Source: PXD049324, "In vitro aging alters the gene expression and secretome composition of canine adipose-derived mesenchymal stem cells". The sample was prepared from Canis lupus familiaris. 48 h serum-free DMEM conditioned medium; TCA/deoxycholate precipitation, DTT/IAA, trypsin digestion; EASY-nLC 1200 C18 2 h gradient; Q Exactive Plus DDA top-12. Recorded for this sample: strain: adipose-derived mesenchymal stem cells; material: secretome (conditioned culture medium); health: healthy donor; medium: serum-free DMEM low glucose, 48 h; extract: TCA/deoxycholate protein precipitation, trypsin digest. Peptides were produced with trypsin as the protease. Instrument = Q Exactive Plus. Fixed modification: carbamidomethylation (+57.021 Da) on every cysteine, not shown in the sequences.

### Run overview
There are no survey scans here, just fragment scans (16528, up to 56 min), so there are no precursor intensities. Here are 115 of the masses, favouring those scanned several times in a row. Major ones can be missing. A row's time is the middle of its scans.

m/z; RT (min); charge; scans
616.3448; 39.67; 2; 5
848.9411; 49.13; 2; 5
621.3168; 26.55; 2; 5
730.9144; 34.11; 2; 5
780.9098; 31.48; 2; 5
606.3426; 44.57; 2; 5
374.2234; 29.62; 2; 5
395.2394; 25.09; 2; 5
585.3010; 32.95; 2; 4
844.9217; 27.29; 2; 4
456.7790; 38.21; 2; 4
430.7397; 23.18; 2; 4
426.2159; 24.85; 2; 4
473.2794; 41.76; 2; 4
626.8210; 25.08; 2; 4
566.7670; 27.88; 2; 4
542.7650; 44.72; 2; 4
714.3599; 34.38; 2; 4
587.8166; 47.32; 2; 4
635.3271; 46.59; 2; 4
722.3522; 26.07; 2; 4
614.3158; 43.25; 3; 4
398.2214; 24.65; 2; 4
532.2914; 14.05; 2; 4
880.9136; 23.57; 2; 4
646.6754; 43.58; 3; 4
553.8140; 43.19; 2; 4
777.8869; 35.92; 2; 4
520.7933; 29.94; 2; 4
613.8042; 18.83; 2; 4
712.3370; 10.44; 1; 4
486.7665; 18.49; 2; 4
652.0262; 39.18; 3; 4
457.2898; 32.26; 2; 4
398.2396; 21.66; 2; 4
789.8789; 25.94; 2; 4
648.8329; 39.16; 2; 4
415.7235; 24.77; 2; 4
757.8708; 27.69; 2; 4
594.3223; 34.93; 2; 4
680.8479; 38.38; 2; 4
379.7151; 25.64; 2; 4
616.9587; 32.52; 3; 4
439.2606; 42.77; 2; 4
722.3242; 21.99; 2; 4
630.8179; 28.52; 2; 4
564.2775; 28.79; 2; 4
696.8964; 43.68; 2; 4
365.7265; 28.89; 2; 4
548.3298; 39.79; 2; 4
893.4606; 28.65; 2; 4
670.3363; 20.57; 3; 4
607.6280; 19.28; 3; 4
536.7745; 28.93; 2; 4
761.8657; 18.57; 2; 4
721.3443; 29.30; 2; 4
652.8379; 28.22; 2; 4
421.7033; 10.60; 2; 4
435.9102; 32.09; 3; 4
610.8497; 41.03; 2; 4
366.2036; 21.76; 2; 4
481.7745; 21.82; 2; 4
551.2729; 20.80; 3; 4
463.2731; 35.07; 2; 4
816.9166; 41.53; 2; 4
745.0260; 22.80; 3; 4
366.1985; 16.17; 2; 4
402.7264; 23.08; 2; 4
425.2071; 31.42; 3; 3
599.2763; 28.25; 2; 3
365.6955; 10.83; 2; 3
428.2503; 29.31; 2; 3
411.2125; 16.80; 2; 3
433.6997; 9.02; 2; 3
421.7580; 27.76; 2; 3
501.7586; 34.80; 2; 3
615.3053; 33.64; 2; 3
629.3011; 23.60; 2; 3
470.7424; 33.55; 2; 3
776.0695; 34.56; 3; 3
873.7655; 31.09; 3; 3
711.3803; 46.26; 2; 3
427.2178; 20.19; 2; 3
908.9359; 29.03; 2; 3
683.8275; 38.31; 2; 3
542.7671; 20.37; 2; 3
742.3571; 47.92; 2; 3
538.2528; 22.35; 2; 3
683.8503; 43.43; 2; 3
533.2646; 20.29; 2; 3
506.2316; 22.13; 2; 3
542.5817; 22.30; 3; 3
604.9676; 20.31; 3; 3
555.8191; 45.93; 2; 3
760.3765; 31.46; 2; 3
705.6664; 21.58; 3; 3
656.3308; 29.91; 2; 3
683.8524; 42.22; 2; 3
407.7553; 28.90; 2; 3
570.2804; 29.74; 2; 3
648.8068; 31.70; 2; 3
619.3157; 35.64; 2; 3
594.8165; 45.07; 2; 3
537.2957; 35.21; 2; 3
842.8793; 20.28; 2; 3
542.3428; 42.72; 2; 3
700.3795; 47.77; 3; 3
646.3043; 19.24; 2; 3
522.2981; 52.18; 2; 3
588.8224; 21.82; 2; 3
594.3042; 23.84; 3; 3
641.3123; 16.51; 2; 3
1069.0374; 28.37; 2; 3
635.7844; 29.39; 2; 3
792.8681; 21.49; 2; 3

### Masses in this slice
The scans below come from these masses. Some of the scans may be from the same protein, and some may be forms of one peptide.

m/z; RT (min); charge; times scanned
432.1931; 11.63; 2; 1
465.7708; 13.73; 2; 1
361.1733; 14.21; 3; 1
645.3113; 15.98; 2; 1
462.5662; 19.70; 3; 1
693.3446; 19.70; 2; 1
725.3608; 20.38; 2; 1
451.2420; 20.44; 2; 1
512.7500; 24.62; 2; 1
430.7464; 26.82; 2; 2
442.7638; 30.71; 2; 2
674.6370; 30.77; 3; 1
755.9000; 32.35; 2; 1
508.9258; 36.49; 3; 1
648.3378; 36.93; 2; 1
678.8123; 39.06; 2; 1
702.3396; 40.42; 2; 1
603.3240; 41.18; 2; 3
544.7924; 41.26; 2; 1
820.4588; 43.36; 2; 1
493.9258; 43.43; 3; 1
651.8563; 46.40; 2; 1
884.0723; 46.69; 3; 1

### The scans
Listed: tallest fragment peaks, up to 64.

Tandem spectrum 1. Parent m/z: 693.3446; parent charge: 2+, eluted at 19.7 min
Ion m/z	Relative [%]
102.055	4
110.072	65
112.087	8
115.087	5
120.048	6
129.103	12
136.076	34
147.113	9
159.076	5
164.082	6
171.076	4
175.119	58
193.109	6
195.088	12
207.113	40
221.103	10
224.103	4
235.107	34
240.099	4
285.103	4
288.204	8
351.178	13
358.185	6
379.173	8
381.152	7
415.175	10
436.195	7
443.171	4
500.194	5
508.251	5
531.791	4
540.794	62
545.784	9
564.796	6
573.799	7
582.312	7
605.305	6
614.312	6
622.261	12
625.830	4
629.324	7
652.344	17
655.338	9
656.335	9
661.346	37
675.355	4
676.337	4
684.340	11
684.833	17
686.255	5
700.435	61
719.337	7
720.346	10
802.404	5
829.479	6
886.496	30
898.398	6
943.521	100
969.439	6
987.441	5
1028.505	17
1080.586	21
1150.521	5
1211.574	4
What each peak is:
175.12,y1 +R
288.20,y2 +I
700.44,y6
829.48,y7 +E
886.50,y8 +G
943.52,y9 +G
1080.59,y10 +H
540.79,y10^2
614.31,y11^2 +M(ox)
159.08,b2 +AS
443.17,b4 +M(ox)H
500.19,b5 +G
686.26,b7 +GE
1211.57,b12
531.79,y10-18^2
582.31,y11-64^2
605.31,y11-18^2
379.17,b4-64
436.20,b5-64
622.26,b7-64
415.18,a4
661.35,p-64^2
684.34,p-18^2
684.83,p-17^2
195.09,HG internal
285.10,M(ox)H internal
381.15,HGGE internal
102.06,imm(E)
110.07,imm(H)
112.09,imm(R-17)
Top candidate: ASM(ox)HGGEPTTIIR (99%)

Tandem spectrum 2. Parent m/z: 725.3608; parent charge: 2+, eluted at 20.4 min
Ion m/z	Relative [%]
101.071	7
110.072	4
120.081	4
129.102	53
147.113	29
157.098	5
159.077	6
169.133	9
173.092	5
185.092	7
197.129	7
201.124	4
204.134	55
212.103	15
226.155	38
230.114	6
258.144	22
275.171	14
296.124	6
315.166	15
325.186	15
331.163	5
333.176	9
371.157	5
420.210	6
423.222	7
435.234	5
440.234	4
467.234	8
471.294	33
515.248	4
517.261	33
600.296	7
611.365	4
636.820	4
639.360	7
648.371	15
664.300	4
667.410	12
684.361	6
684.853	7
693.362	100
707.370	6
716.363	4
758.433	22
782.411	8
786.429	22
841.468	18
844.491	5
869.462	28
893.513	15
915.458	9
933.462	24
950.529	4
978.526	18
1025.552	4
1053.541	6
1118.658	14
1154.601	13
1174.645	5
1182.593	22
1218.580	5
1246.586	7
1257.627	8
What each peak is:
147.11,y1 +K
204.13,y2 +G
333.18,y3 +E
420.21,y4 +S
517.26,y5 +P
664.30,y6 +M(ox)
201.12,b2 +LS
315.17,b3 +N
639.36,b6 +RPA
786.43,b7 +F
933.46,b8 +M(ox)
467.23,b8^2
1246.59,b11 +PSE
129.10,y1-18
600.30,y6-64
869.46,b8-64
915.46,b8-18
1182.59,b11-64
611.37,a6
758.43,a7
693.36,p-64^2
716.36,p-18^2
371.16,PSEG internal
120.08,imm(F)
Top candidate: LSNRPAFM(ox)PSEGK (50%); or ISNRPAFM(ox)PSEGK (50%)
The sequence fits with Ile and with Leu.

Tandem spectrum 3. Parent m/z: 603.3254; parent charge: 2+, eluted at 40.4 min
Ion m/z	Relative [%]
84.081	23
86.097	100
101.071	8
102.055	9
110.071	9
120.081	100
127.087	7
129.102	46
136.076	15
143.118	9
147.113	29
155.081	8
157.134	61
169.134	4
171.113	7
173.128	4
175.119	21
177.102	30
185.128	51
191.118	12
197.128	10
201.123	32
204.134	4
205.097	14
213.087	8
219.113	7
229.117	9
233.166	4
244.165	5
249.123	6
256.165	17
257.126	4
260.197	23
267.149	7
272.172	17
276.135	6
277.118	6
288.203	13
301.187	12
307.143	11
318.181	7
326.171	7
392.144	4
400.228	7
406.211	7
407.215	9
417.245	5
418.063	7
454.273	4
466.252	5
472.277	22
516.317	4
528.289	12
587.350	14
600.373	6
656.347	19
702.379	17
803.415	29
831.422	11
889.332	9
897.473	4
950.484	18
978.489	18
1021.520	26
What each peak is:
175.12,y1 +R
272.17,y2 +P
400.23,y3 +Q
528.29,y4 +Q
656.35,y5 +Q
803.42,y6 +F
950.48,y7 +F
1021.52,y8 +A
185.13,b2 +AI
256.17,b3 +A
157.13,a2
191.12,AF-28 internal
219.11,AF internal
257.13,QQ internal
276.14,FQ internal
86.10,imm(L/I)
101.07,imm(Q)
120.08,imm(F)
Top candidate: AIAFFQQQPR (99%)
Probably co-isolated: EVFEDAVEIR, 2+, precursor 603.80. Ions: b2 229.12, y2 288.20, y3 417.25, y4 516.32, y5 587.35, y6 702.38, y7 831.42, y8 978.49

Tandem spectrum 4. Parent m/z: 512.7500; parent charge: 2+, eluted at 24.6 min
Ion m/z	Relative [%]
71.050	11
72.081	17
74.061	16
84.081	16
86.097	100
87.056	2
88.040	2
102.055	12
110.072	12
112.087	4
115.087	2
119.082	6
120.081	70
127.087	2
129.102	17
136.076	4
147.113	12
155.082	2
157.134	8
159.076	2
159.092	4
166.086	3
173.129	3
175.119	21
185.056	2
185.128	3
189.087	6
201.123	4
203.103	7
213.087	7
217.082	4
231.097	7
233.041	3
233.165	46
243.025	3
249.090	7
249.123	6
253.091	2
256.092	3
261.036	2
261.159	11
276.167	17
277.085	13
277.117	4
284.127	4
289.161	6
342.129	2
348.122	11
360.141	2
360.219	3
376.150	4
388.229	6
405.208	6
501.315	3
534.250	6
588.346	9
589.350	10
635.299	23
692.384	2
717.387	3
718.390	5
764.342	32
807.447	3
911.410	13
What each peak is:
175.12,y1 +R
276.17,y2 +T
405.21,y3 +E
534.25,y4 +E
635.30,y5 +T
764.34,y6 +E
911.41,y7 +F
261.16,b2 +LF
233.17,a2
203.10,ET-28 internal
213.09,ET-18 internal
231.10,ET internal
249.12,FE-28 internal
277.12,FE internal
342.13,ETE-18 internal
360.14,ETE internal
74.06,imm(T)
86.10,imm(L/I)
102.06,imm(E)
112.09,imm(R-17)
120.08,imm(F)
Top candidate: LFETEETR (99%)

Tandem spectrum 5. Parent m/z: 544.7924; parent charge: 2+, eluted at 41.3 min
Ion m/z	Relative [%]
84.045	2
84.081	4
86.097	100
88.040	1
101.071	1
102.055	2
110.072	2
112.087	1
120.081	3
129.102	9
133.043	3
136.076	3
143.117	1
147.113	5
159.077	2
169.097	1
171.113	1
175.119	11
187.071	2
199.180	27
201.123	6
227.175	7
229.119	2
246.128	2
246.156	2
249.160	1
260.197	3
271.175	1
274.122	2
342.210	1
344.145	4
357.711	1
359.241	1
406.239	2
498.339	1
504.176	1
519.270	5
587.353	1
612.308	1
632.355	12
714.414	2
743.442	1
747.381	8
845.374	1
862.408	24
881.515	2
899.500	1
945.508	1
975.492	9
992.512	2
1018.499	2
What each peak is:
175.12,y1 +R
246.16,y2 +A
359.24,y3 +L
519.27,y4 +C
632.36,y5 +I
747.38,y6 +D
862.41,y7 +D
975.49,y8 +L
227.18,b2 +IL
342.21,y3-17
845.37,y7-17
199.18,a2
201.12,LD-28 internal
229.12,LD internal
246.13,IC-28 internal
274.12,IC internal
344.15,LDD internal
504.18,DDIC internal
86.10,imm(L/I)
88.04,imm(D)
112.09,imm(R-17)
133.04,imm(C(cam))
Top candidate: ILDDICLAR (99%)

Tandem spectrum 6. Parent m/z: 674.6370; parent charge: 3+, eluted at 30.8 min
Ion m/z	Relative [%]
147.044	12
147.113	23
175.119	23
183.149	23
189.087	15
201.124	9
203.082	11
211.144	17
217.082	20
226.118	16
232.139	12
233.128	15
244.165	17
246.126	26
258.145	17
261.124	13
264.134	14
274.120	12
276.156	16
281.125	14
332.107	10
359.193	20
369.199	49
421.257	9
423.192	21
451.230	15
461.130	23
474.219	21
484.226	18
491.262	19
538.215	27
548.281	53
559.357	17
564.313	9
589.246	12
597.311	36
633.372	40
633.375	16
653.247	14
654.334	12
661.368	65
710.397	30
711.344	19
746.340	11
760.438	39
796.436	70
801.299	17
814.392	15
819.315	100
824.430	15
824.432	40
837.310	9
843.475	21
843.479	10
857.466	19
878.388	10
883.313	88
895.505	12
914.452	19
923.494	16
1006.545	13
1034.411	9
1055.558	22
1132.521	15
What each peak is: no ion series assigned
Top candidate: unassigned

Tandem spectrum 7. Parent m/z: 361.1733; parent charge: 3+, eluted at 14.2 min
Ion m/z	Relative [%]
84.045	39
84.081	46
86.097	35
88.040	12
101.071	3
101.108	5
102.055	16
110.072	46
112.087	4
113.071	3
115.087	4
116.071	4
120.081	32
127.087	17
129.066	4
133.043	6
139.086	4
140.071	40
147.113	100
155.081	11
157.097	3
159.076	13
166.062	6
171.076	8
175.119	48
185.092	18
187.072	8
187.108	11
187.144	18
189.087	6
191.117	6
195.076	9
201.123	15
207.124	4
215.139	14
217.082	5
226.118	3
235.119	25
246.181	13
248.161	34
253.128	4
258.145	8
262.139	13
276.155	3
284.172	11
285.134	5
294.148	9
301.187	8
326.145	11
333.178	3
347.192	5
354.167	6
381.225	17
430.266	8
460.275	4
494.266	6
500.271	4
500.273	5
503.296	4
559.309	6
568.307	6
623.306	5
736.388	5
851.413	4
What each peak is:
147.11,y1 +K
284.17,y2 +H
381.23,y3 +P
191.12,y3^2
333.18,y5^2 +FH
736.39,y6 +A
851.41,y7 +D
500.27,y4-18
102.06,a1
84.05,imm(E-18)
84.08,imm(K-17)
88.04,imm(D)
101.11,imm(K)
110.07,imm(H)
120.08,imm(F)
Top candidate: ETDAFHPHK (99%)

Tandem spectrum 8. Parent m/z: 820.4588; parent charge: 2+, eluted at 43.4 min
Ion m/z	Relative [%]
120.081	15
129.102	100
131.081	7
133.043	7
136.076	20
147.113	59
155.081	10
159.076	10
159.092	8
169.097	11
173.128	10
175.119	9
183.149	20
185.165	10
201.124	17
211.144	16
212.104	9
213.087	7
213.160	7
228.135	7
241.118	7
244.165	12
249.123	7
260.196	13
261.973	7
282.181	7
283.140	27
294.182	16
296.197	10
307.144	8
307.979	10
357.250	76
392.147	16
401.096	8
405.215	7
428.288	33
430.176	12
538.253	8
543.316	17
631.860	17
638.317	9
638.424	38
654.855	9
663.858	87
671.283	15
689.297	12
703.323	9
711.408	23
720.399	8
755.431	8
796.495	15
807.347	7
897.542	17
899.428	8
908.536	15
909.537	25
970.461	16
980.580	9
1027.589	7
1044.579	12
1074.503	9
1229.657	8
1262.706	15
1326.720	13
What each peak is:
147.11,y1 +K
260.20,y2 +L
357.25,y3 +P
428.29,y4 +A
638.42,y6 +PI
796.50,y8 +GT
897.54,y9 +T
1044.58,y10 +M(ox)
1229.66,y12 +GQ
1326.72,y13 +P
663.86,y13^2
720.40,y14^2 +L
201.12,b2 +IS
129.10,y1-18
980.58,y10-64
1262.71,y13-64
631.86,y13-64^2
654.86,y13-18^2
296.20,b3-18
173.13,a2
131.08,TG-28 internal
155.08,PG internal
159.08,TG internal
169.10,AP internal
183.15,LP-28 internal
211.14,LP internal
282.18,PIA internal
283.14,PGQ internal
430.18,PGQM(ox) internal
Top candidate: ISLPGQM(ox)TGTPIAPLK (99%)

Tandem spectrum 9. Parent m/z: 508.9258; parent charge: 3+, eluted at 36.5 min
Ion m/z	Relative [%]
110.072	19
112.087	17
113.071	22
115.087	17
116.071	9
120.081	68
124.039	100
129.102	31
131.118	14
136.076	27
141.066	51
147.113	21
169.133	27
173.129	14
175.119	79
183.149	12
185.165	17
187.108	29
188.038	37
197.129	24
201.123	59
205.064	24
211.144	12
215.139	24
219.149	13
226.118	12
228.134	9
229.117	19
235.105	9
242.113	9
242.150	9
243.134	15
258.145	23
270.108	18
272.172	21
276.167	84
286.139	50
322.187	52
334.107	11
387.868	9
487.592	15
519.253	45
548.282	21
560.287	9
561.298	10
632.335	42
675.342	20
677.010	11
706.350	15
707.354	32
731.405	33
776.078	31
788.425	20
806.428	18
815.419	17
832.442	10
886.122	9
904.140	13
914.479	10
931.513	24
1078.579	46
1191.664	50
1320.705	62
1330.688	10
What each peak is:
175.12,y1 +R
322.19,y2 +F
226.12,y3^2 +E
548.28,y4 +P
832.44,y6 +QR
931.51,y7 +V
1078.58,y8 +F
1191.66,y9 +L
1320.71,y10 +E
205.06,b2 +GM(ox)
334.11,b3 +E
815.42,y6-17
914.48,y7-17
141.07,b2-64
270.11,b3-64
487.59,p-64^3
112.09,imm(R-17)
120.08,imm(F)
Top candidate: GM(ox)ELFVQRPEFR (99%)

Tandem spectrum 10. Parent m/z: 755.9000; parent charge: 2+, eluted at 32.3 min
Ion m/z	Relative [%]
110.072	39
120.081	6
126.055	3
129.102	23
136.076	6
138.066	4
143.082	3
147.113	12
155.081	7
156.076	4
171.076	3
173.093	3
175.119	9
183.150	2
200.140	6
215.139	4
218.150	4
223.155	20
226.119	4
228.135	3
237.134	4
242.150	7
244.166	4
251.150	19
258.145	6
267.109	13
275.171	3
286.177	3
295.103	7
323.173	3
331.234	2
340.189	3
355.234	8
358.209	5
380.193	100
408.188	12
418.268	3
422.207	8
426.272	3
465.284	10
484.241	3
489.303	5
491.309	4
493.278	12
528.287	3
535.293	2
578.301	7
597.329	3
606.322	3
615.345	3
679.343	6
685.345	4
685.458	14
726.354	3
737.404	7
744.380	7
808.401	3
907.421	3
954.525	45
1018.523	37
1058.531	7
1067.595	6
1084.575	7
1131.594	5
What each peak is:
147.11,y1 +K
275.17,y2 +Q
422.21,y3 +M(ox)
535.29,y4 +I
679.34,y6 +GS
1018.52,y9 +PLE
1131.59,y10 +L
380.19,b3 +IEH
493.28,b4 +L
129.10,y1-18
258.15,y2-17
358.21,y3-64
615.35,y6-64
954.53,y9-64
215.14,a2
465.28,a4
223.16,HL-28 internal
251.15,HL internal
267.11,EH internal
340.19,PLE internal
484.24,PLEGS internal
110.07,imm(H)
Top candidate: IEHLPLEGSIM(ox)QK (99%)

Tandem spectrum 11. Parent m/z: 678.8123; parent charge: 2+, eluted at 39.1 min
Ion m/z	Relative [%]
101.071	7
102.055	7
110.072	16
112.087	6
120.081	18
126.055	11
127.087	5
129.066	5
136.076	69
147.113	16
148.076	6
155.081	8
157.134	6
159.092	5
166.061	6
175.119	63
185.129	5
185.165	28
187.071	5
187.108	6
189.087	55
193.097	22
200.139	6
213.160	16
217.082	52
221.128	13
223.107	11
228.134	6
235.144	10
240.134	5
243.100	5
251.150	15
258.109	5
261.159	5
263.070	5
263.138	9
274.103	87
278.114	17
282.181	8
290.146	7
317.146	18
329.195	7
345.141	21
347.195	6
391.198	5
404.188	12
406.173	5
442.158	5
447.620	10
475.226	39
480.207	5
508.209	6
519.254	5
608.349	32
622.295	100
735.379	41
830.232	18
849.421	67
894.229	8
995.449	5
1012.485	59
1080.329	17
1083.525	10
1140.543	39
What each peak is:
175.12,y1 +R
290.15,y2 +D
404.19,y3 +N
475.23,y4 +A
622.30,y5 +F
735.38,y6 +I
849.42,y7 +N
1012.49,y8 +Y
1083.53,y9 +A
1140.54,y10 +G
217.08,b2 +SE
274.10,b3 +G
345.14,b4 +A
508.21,b5 +Y
995.45,y8-17
189.09,a2
317.15,a4
480.21,a5
101.07,GA-28 internal
129.07,GA internal
187.07,EG internal
200.14,NI-28 internal
228.13,NI internal
258.11,EGA internal
261.16,IF internal
278.11,YN internal
391.20,YNI internal
406.17,GAYN internal
102.06,imm(E)
112.09,imm(R-17)
120.08,imm(F)
136.08,imm(Y)
Top candidate: SEGAYNIFANDR (99%)

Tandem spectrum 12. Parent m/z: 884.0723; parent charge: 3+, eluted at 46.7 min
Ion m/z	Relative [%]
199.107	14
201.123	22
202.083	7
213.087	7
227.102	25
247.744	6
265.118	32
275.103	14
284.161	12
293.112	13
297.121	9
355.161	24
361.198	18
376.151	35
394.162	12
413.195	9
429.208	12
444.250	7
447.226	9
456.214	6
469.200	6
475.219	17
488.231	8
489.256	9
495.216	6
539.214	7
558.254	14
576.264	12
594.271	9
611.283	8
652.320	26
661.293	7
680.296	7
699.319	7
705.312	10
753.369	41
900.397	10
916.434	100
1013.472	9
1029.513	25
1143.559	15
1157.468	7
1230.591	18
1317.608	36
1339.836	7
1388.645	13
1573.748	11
What each peak is:
361.20,y2 +WR
489.26,y3 +Q
652.32,y4 +Y
753.37,y5 +T
916.43,y6 +Y
1029.51,y7 +I
1143.56,y8 +N
1230.59,y9 +S
1317.61,y10 +S
1388.65,y11 +A
1573.75,y14 +GGA
293.11,b2 +EY
394.16,b3 +T
594.27,b5 +VT
275.10,b2-18
376.15,b3-18
475.22,b4-18
576.26,b5-18
705.31,b6-18
265.12,a2
199.11,EP-28 internal
201.12,TV internal
202.08,SN internal
227.10,EP internal
355.16,PEQ internal
469.20,PEQGG internal
Top candidate: EYTVTEPEQGGAASSNIYTYQWR (99%)

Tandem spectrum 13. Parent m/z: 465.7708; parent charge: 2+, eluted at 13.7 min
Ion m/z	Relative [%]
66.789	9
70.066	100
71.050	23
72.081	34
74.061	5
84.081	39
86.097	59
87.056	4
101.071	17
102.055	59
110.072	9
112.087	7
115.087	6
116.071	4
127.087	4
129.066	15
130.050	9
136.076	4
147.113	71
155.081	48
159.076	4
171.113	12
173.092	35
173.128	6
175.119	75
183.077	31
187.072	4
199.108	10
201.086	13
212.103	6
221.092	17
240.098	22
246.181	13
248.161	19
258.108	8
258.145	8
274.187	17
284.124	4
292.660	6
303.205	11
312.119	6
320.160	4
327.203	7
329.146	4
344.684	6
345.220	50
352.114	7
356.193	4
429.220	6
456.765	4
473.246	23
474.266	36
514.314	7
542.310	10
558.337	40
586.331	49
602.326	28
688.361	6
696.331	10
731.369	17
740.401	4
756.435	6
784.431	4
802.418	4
What each peak is: no ion series assigned
Top candidate: none found

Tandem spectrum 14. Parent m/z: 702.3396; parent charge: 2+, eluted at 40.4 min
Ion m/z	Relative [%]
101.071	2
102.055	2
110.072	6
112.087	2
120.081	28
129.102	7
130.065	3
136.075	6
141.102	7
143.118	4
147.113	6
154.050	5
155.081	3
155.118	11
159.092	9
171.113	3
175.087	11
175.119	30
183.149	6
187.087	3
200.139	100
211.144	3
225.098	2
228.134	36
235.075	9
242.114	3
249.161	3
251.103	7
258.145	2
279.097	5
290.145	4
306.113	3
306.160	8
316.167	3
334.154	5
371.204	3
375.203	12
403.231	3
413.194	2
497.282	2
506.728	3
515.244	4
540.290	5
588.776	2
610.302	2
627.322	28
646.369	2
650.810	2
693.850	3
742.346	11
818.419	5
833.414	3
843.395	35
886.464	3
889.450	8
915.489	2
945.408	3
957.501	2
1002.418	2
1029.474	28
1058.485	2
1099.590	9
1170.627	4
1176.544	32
What each peak is:
175.12,y1 +R
290.15,y2 +D
403.23,y3 +L
540.29,y4 +H
627.32,y5 +S
742.35,y6 +D
843.40,y7 +T
1029.47,y8 +W
515.24,y8^2
1176.54,y9 +F
588.78,y9^2
228.13,b2 +NI
375.20,b3 +F
413.19,y7-18^2
506.73,y8-17^2
200.14,a2
225.10,SH internal
306.16,FW-28 internal
334.15,FW internal
110.07,imm(H)
112.09,imm(R-17)
120.08,imm(F)
159.09,imm(W)
Top candidate: NIFWTDSHLDR (99%)

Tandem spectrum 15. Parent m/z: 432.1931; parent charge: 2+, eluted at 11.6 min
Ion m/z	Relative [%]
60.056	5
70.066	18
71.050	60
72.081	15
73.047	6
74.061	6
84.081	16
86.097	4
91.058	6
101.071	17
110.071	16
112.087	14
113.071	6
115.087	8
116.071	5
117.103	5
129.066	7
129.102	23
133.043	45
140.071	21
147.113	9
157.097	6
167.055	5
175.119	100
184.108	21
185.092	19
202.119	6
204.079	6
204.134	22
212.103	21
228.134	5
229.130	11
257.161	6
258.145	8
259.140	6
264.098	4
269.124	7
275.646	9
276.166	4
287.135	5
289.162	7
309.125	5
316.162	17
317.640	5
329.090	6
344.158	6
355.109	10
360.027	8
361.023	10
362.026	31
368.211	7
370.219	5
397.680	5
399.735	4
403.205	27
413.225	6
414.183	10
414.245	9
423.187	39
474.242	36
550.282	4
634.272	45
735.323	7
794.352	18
What each peak is:
175.12,y1 +R
289.16,y2 +N
403.21,y3 +N
474.24,y4 +A
634.27,y5 +C
317.64,y5^2
735.32,y6 +T
309.13,y5-17^2
212.10,b2-18
101.07,a1
202.12,a2
423.19,p-18^2
74.06,imm(T)
112.09,imm(R-17)
133.04,imm(C(cam))
Top candidate: QTCANNR (99%)

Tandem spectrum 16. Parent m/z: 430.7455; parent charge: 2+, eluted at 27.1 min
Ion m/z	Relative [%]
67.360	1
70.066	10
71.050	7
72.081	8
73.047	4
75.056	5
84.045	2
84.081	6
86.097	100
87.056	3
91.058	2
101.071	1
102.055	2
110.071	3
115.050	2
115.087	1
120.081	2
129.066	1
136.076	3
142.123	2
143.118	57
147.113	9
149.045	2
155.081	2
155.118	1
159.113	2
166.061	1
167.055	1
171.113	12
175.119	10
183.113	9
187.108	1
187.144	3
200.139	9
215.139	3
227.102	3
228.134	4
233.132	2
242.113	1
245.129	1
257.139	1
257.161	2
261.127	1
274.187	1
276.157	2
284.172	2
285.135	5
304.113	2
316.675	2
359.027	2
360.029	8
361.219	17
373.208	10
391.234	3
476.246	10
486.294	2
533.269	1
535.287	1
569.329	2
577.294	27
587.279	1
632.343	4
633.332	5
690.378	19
What each peak is:
175.12,y1 +R
274.19,y2 +V
361.22,y3 +S
476.25,y4 +D
577.29,y5 +T
690.38,y6 +I
171.11,b2 +GI
257.16,y2-17
143.12,a2
159.11,SV-28 internal
187.11,SV internal
187.14,IT-28 internal
215.14,IT internal
304.11,TDS internal
72.08,imm(V)
86.10,imm(L/I)
Top candidate: GIITDSVR (99%)
Probably co-isolated: GGIM(ox)LPEK, 2+, precursor 430.73. Ions: b2 115.05, y1 147.11, b3 228.13, y2 276.16, y3 373.21, y4 486.29, y5 633.33

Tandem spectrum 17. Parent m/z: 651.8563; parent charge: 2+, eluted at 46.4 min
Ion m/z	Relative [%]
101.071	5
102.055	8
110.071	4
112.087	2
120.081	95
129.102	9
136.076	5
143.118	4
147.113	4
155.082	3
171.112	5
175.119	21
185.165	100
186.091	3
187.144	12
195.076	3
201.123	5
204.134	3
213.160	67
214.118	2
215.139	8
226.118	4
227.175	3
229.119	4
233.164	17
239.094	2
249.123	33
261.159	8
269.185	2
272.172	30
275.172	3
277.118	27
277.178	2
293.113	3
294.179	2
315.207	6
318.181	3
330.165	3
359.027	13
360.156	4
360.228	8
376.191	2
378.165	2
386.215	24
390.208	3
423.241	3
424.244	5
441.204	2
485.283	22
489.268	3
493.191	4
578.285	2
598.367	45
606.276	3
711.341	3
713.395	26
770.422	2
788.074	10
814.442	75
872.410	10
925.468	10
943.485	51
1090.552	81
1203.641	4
What each peak is:
175.12,y1 +R
272.17,y2 +P
386.22,y3 +N
485.28,y4 +V
598.37,y5 +L
713.40,y6 +D
814.44,y7 +T
943.49,y8 +E
1090.55,y9 +F
1203.64,y10 +L
213.16,b2 +VL
360.23,b3 +F
489.27,b4 +E
925.47,y8-18
185.17,a2
201.12,DL-28 internal
214.12,VN internal
229.12,DL internal
233.16,LF-28 internal
249.12,FE-28 internal
261.16,LF internal
277.12,FE internal
330.17,TDL internal
360.16,FET-18 internal
378.17,FET internal
493.19,FETD internal
102.06,imm(E)
112.09,imm(R-17)
120.08,imm(F)
Top candidate: VLFETDLVNPR (99%)

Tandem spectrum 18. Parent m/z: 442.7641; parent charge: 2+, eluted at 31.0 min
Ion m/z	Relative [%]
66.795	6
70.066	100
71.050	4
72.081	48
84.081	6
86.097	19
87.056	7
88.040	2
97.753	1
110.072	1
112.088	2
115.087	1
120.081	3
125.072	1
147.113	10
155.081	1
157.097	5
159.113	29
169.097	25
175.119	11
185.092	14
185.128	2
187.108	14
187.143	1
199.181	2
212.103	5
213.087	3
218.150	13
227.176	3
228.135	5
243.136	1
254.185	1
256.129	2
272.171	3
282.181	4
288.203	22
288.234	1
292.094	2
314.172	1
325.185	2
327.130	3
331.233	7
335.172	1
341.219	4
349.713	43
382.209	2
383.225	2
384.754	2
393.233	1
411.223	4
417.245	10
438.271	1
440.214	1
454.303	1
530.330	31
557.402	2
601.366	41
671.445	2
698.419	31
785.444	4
What each peak is:
175.12,y1 +R
288.20,y2 +L
417.25,y3 +E
530.33,y4 +L
601.37,y5 +A
698.42,y6 +P
349.71,y6^2
785.44,y7 +S
393.23,y7^2
187.11,b2 +VS
169.10,b2-18
159.11,a2
157.10,SP-28 internal
185.09,SP internal
185.13,AL internal
243.14,LE internal
256.13,SPA internal
282.18,PAL internal
314.17,ALE internal
411.22,PALE internal
70.07,imm(P)
72.08,imm(V)
86.10,imm(L/I)
112.09,imm(R-17)
Top candidate: VSPALELR (99%)
Probably co-isolated: DPNIIIAK, 2+, precursor 442.27. Ions: y1 147.11, b2 213.09, y2 218.15, b3 327.13, y3 331.23, b4 440.21, y5 557.40, y6 671.45

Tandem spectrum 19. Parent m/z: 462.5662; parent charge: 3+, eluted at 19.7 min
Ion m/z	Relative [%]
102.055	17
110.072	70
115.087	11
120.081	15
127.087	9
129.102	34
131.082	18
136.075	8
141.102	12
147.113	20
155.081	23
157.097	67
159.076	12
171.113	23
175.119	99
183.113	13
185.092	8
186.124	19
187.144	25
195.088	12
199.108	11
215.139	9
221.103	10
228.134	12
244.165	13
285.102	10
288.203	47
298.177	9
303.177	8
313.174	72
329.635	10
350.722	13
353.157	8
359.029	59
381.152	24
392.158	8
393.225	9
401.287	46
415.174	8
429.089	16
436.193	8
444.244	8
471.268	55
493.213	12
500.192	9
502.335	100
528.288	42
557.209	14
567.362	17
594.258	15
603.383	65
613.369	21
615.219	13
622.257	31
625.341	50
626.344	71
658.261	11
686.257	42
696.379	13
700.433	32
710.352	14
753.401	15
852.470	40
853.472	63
The same neutral mass as scan 1, in a different charge state and at about the same time. The peaks in common include that scan's b2, b5, b7, y1, y2 and y6.
What each peak is:
175.12,y1 +R
288.20,y2 +I
401.29,y3 +I
502.34,y4 +T
603.38,y5 +T
700.43,y6 +P
350.72,y6^2
159.08,b2 +AS
500.19,b5 +M(ox)HG
557.21,b6 +G
686.26,b7 +E
392.16,b8^2 +P
436.19,b5-64
493.21,b6-64
622.26,b7-64
131.08,a2
658.26,a7
381.15,HGGE internal
102.06,imm(E)
110.07,imm(H)
Top candidate: ASM(ox)HGGEPTTIIR (99%)

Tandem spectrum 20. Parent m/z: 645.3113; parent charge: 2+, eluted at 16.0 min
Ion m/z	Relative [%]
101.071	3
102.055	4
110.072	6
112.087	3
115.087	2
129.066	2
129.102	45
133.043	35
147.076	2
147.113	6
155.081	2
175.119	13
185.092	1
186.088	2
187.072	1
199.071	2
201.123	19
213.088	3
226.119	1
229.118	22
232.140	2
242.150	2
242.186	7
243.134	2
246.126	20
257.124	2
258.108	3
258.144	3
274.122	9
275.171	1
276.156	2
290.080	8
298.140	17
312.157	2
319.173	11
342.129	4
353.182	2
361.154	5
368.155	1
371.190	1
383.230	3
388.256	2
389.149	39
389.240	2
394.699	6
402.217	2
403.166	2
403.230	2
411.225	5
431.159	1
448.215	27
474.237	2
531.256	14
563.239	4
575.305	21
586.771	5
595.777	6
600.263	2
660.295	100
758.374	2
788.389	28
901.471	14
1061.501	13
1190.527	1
What each peak is:
175.12,y1 +R
232.14,y2 +G
319.17,y3 +S
448.22,y4 +E
563.24,y5 +D
660.30,y6 +P
788.39,y7 +K
394.70,y7^2
901.47,y8 +L
1061.50,y9 +C
531.26,y9^2
595.78,y10^2 +E
229.12,b2 +VE
389.15,b3 +C
586.77,y10-18^2
201.12,a2
361.15,a3
185.09,PD-28 internal
213.09,PD internal
242.19,LK internal
246.13,CL-28 internal
274.12,CL internal
290.08,EC internal
342.13,PDE internal
402.22,CLK internal
403.17,ECL internal
102.06,imm(E)
112.09,imm(R-17)
133.04,imm(C(cam))
Top candidate: VECLKPDESGR (99%)

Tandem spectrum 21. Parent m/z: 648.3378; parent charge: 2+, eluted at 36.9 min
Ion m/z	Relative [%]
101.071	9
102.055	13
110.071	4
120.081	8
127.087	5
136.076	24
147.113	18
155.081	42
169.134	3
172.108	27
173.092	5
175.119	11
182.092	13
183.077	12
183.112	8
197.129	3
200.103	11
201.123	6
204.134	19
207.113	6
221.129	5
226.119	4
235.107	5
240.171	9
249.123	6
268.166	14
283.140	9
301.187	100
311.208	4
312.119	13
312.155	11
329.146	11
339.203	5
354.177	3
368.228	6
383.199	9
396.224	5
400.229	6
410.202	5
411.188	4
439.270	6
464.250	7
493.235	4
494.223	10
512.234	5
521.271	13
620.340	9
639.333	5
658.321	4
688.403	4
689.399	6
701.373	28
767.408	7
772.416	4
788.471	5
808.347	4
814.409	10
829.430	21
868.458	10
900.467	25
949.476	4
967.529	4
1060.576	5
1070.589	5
What each peak is:
147.11,y1 +K
204.13,y2 +G
301.19,y3 +P
464.25,y4 +Y
521.27,y5 +G
620.34,y6 +V
767.41,y7 +F
868.46,y8 +T
967.53,y9 +V
200.10,b2 +QA
329.15,b3 +E
182.09,b2-18
183.08,b2-17
312.12,b3-17
410.20,b4-18
411.19,b4-17
512.23,b5-17
658.32,b6-18
814.41,b8-18
101.07,a1
172.11,a2
639.33,p-18^2
127.09,PG-28 internal
155.08,PG internal
183.11,VT-18 internal
201.12,VT internal
221.13,TF-28 internal
249.12,TF internal
102.06,imm(E)
120.08,imm(F)
136.08,imm(Y)
Top candidate: QAEVTFVGYPGK (99%)

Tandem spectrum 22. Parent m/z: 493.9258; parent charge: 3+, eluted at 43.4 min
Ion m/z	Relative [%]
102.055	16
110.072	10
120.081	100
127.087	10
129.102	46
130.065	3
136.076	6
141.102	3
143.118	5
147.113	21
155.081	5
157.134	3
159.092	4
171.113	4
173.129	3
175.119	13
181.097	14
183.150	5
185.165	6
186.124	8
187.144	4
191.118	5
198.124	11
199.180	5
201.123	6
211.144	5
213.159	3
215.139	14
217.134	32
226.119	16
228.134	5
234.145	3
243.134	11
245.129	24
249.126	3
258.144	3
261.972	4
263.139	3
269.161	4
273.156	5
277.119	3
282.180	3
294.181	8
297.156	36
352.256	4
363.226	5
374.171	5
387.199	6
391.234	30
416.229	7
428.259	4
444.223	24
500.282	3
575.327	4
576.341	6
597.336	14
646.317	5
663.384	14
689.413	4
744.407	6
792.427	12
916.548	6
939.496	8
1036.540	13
What each peak is:
147.11,y1 +K
294.18,y2 +F
391.23,y3 +P
663.38,y6 +SGK
792.43,y7 +E
939.50,y8 +F
1036.54,y9 +P
155.08,b1 +(+26)-Q
226.12,b2 +A
297.16,b3 +A
444.22,b4 +F
129.10,y1-18
127.09,a1
198.12,a2
269.16,a3
416.23,a4
186.12,GK internal
217.13,FP-28 internal
245.13,FP internal
273.16,SGK internal
277.12,FE internal
374.17,PFE internal
646.32,PFESGK internal
102.06,imm(E)
120.08,imm(F)
Top candidate: (+26)-QAAFPFESGKPFK (90%)

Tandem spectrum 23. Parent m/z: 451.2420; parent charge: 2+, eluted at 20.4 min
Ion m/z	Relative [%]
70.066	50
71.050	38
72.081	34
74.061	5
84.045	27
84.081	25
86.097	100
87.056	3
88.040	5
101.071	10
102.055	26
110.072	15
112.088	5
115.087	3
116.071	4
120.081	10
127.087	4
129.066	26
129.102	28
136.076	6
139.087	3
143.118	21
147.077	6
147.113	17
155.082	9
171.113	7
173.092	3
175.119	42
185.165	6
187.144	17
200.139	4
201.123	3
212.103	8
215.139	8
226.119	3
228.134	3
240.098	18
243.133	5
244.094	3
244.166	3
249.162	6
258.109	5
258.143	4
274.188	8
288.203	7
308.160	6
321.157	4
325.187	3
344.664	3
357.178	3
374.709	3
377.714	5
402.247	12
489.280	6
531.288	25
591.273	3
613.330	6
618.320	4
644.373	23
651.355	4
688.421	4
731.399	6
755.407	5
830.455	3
What each peak is:
175.12,y1 +R
288.20,y2 +I
402.25,y3 +N
531.29,y4 +E
644.37,y5 +L
258.11,b2 +QE
755.41,y6-18
240.10,b2-18
101.07,a1
357.18,LEN internal
84.05,imm(E-18)
86.10,imm(L/I)
87.06,imm(N)
102.06,imm(E)
112.09,imm(R-17)
Top candidate: QELENIR (70%); or EQIQEVR (25%)
The evidence is split between these peptides.

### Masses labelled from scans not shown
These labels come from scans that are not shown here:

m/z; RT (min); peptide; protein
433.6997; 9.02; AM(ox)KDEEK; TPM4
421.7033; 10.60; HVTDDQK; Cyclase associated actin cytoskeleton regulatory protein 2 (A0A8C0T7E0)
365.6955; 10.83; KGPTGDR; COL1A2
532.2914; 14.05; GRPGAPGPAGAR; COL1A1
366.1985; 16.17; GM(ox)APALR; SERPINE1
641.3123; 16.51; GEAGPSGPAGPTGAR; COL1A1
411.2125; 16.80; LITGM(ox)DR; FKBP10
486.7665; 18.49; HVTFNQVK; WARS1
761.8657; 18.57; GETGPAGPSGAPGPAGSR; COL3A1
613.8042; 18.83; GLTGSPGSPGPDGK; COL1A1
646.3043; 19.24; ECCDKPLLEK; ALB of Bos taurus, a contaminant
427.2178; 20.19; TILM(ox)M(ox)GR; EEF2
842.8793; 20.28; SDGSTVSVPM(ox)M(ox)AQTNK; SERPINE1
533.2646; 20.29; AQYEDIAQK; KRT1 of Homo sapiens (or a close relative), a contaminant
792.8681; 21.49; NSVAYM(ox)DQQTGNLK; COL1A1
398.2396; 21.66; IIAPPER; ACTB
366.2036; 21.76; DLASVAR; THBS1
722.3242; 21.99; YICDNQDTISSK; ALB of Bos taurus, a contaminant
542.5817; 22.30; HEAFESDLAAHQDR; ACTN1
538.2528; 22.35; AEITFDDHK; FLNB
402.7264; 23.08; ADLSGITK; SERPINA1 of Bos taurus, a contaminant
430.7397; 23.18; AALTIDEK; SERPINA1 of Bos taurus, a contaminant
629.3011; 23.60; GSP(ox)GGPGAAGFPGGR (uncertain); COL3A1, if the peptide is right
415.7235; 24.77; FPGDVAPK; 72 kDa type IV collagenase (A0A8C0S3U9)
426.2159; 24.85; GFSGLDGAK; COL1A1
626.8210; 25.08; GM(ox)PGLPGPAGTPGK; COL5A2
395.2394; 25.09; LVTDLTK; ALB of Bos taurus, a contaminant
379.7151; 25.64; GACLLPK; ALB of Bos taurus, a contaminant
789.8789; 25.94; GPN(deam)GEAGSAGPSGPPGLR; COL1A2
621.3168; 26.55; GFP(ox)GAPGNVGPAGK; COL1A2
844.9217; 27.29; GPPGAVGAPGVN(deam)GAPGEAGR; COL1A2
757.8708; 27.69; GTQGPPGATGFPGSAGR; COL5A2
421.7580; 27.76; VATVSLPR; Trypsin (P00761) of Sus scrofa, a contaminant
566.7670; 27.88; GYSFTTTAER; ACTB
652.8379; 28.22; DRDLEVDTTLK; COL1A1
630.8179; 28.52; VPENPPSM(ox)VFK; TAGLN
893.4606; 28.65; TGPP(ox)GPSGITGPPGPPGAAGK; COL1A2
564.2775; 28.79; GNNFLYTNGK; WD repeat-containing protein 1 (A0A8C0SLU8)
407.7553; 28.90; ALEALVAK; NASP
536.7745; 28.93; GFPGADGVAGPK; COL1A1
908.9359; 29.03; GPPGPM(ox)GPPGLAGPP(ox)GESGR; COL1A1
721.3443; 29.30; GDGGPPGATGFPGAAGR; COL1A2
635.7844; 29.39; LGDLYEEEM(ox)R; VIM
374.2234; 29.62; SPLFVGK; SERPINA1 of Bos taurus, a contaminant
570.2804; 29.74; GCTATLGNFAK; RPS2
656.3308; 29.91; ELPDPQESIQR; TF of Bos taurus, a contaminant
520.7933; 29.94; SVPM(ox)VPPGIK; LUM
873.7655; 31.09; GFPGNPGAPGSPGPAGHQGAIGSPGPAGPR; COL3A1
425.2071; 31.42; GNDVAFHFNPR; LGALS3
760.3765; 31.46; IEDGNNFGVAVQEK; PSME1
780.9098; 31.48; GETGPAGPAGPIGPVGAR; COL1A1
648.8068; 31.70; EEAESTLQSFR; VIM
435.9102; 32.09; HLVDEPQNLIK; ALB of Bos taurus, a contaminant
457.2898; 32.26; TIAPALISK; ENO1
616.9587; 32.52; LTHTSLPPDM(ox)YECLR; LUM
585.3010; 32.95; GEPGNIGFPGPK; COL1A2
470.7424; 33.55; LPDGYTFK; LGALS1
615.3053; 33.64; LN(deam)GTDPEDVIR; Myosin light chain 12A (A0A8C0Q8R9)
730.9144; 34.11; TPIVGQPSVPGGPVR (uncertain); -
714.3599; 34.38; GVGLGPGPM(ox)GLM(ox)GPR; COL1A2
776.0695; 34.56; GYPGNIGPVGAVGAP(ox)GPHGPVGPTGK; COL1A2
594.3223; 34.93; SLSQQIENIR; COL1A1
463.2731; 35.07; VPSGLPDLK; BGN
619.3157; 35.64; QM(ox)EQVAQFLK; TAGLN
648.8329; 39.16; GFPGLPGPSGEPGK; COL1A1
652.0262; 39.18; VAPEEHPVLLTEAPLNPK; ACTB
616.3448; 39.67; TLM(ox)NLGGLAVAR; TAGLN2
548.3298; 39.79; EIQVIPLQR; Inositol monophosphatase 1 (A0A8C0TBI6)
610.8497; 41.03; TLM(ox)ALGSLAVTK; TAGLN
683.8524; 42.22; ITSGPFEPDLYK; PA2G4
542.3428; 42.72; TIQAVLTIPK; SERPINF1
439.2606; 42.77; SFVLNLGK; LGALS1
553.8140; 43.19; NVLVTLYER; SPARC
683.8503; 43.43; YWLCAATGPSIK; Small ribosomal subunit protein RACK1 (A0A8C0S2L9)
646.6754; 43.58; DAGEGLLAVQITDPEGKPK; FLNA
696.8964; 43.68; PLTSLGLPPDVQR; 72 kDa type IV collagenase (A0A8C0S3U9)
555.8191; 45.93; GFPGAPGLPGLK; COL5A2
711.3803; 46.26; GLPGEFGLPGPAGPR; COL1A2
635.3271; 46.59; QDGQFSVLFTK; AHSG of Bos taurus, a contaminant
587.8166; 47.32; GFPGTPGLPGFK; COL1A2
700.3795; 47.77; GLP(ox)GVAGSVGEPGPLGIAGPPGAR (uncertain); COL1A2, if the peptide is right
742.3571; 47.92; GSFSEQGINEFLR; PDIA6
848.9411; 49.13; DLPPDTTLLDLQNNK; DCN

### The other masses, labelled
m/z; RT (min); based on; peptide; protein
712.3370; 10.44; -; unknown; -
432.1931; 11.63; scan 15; QTCANNR; Nidogen-1 (A0A8C0Q6G5)
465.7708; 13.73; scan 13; unknown; -
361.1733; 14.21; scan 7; ETDAFHPHK; Nidogen-1 (A0A8C0Q6G5)
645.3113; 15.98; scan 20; VECLKPDESGR; Nidogen-1 (A0A8C0Q6G5)
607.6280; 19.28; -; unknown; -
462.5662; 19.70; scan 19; ASM(ox)HGGEPTTIIR; Nidogen-1 (A0A8C0Q6G5)
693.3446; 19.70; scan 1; ASM(ox)HGGEPTTIIR; Nidogen-1 (A0A8C0Q6G5)
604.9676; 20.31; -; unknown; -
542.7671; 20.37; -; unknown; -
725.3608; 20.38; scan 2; LSNRPAFM(ox)PSEGK (I or L uncertain); ACTN4
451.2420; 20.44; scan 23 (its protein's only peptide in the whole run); QELENIR (uncertain); CYTH1, if the peptide is right (rests on one peptide)
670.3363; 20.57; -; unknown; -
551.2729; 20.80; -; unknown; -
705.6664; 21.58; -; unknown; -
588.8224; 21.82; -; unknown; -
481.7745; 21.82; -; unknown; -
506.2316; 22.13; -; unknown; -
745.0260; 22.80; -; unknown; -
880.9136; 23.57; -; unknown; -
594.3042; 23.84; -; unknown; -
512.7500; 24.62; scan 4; LFETEETR; KARS1
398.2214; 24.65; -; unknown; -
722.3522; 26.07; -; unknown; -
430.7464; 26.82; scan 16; GIITDSVR; Nidogen-1 (A0A8C0Q6G5)
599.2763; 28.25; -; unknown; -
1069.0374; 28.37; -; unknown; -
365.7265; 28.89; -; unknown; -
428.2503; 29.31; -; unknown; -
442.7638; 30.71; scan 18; VSPALELR; Nidogen-1 (A0A8C0Q6G5)
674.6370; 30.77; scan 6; unknown; -
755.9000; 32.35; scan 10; IEHLPLEGSIM(ox)QK; Nidogen-1 (A0A8C0Q6G5)
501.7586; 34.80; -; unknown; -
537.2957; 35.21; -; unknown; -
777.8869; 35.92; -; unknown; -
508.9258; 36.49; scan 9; GM(ox)ELFVQRPEFR; ACY1
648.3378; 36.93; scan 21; QAEVTFVGYPGK; Nidogen-1 (A0A8C0Q6G5)
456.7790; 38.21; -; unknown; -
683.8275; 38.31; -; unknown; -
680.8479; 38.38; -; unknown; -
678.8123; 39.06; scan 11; SEGAYNIFANDR; Nidogen-1 (A0A8C0Q6G5)
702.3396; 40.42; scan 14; NIFWTDSHLDR; Nidogen-1 (A0A8C0Q6G5)
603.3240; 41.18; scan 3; AIAFFQQQPR; Trifunctional purine biosynthetic protein adenosine-3 (A0A8C0MJZ0)
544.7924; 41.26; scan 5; ILDDICLAR; KARS1
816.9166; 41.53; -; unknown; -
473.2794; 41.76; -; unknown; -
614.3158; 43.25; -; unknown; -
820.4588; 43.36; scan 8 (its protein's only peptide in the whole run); ISLPGQM(ox)TGTPIAPLK; GORASP2 (rests on one peptide)
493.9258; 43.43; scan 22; (+26)-QAAFPFESGKPFK; LGALS3
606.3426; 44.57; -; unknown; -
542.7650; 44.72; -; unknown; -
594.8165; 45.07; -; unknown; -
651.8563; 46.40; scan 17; VLFETDLVNPR; Nidogen-1 (A0A8C0Q6G5)
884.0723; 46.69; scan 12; EYTVTEPEQGGAASSNIYTYQWR; Nidogen-1 (A0A8C0Q6G5)
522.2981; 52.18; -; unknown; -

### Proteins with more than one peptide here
- Scans 1, 7, 10, 11, 12, 14, 15, 16, 17, 18, 19, 20 and 21: 12 peptides of Nidogen-1 (A0A8C0Q6G5). These scans cover residues 53-60, 232-243, 385-391, 516-527, 585-607, 969-981, 1020-1032, 1049-1059, 1072-1090, 1148-1158 and 1198-1206 of its 1262 residues.
- Scans 4 and 5: 2 peptides of Lysine--tRNA ligase (KARS1, A0A8C0S9D2). These scans cover residues 441-448 and 450-458 of its 656 residues.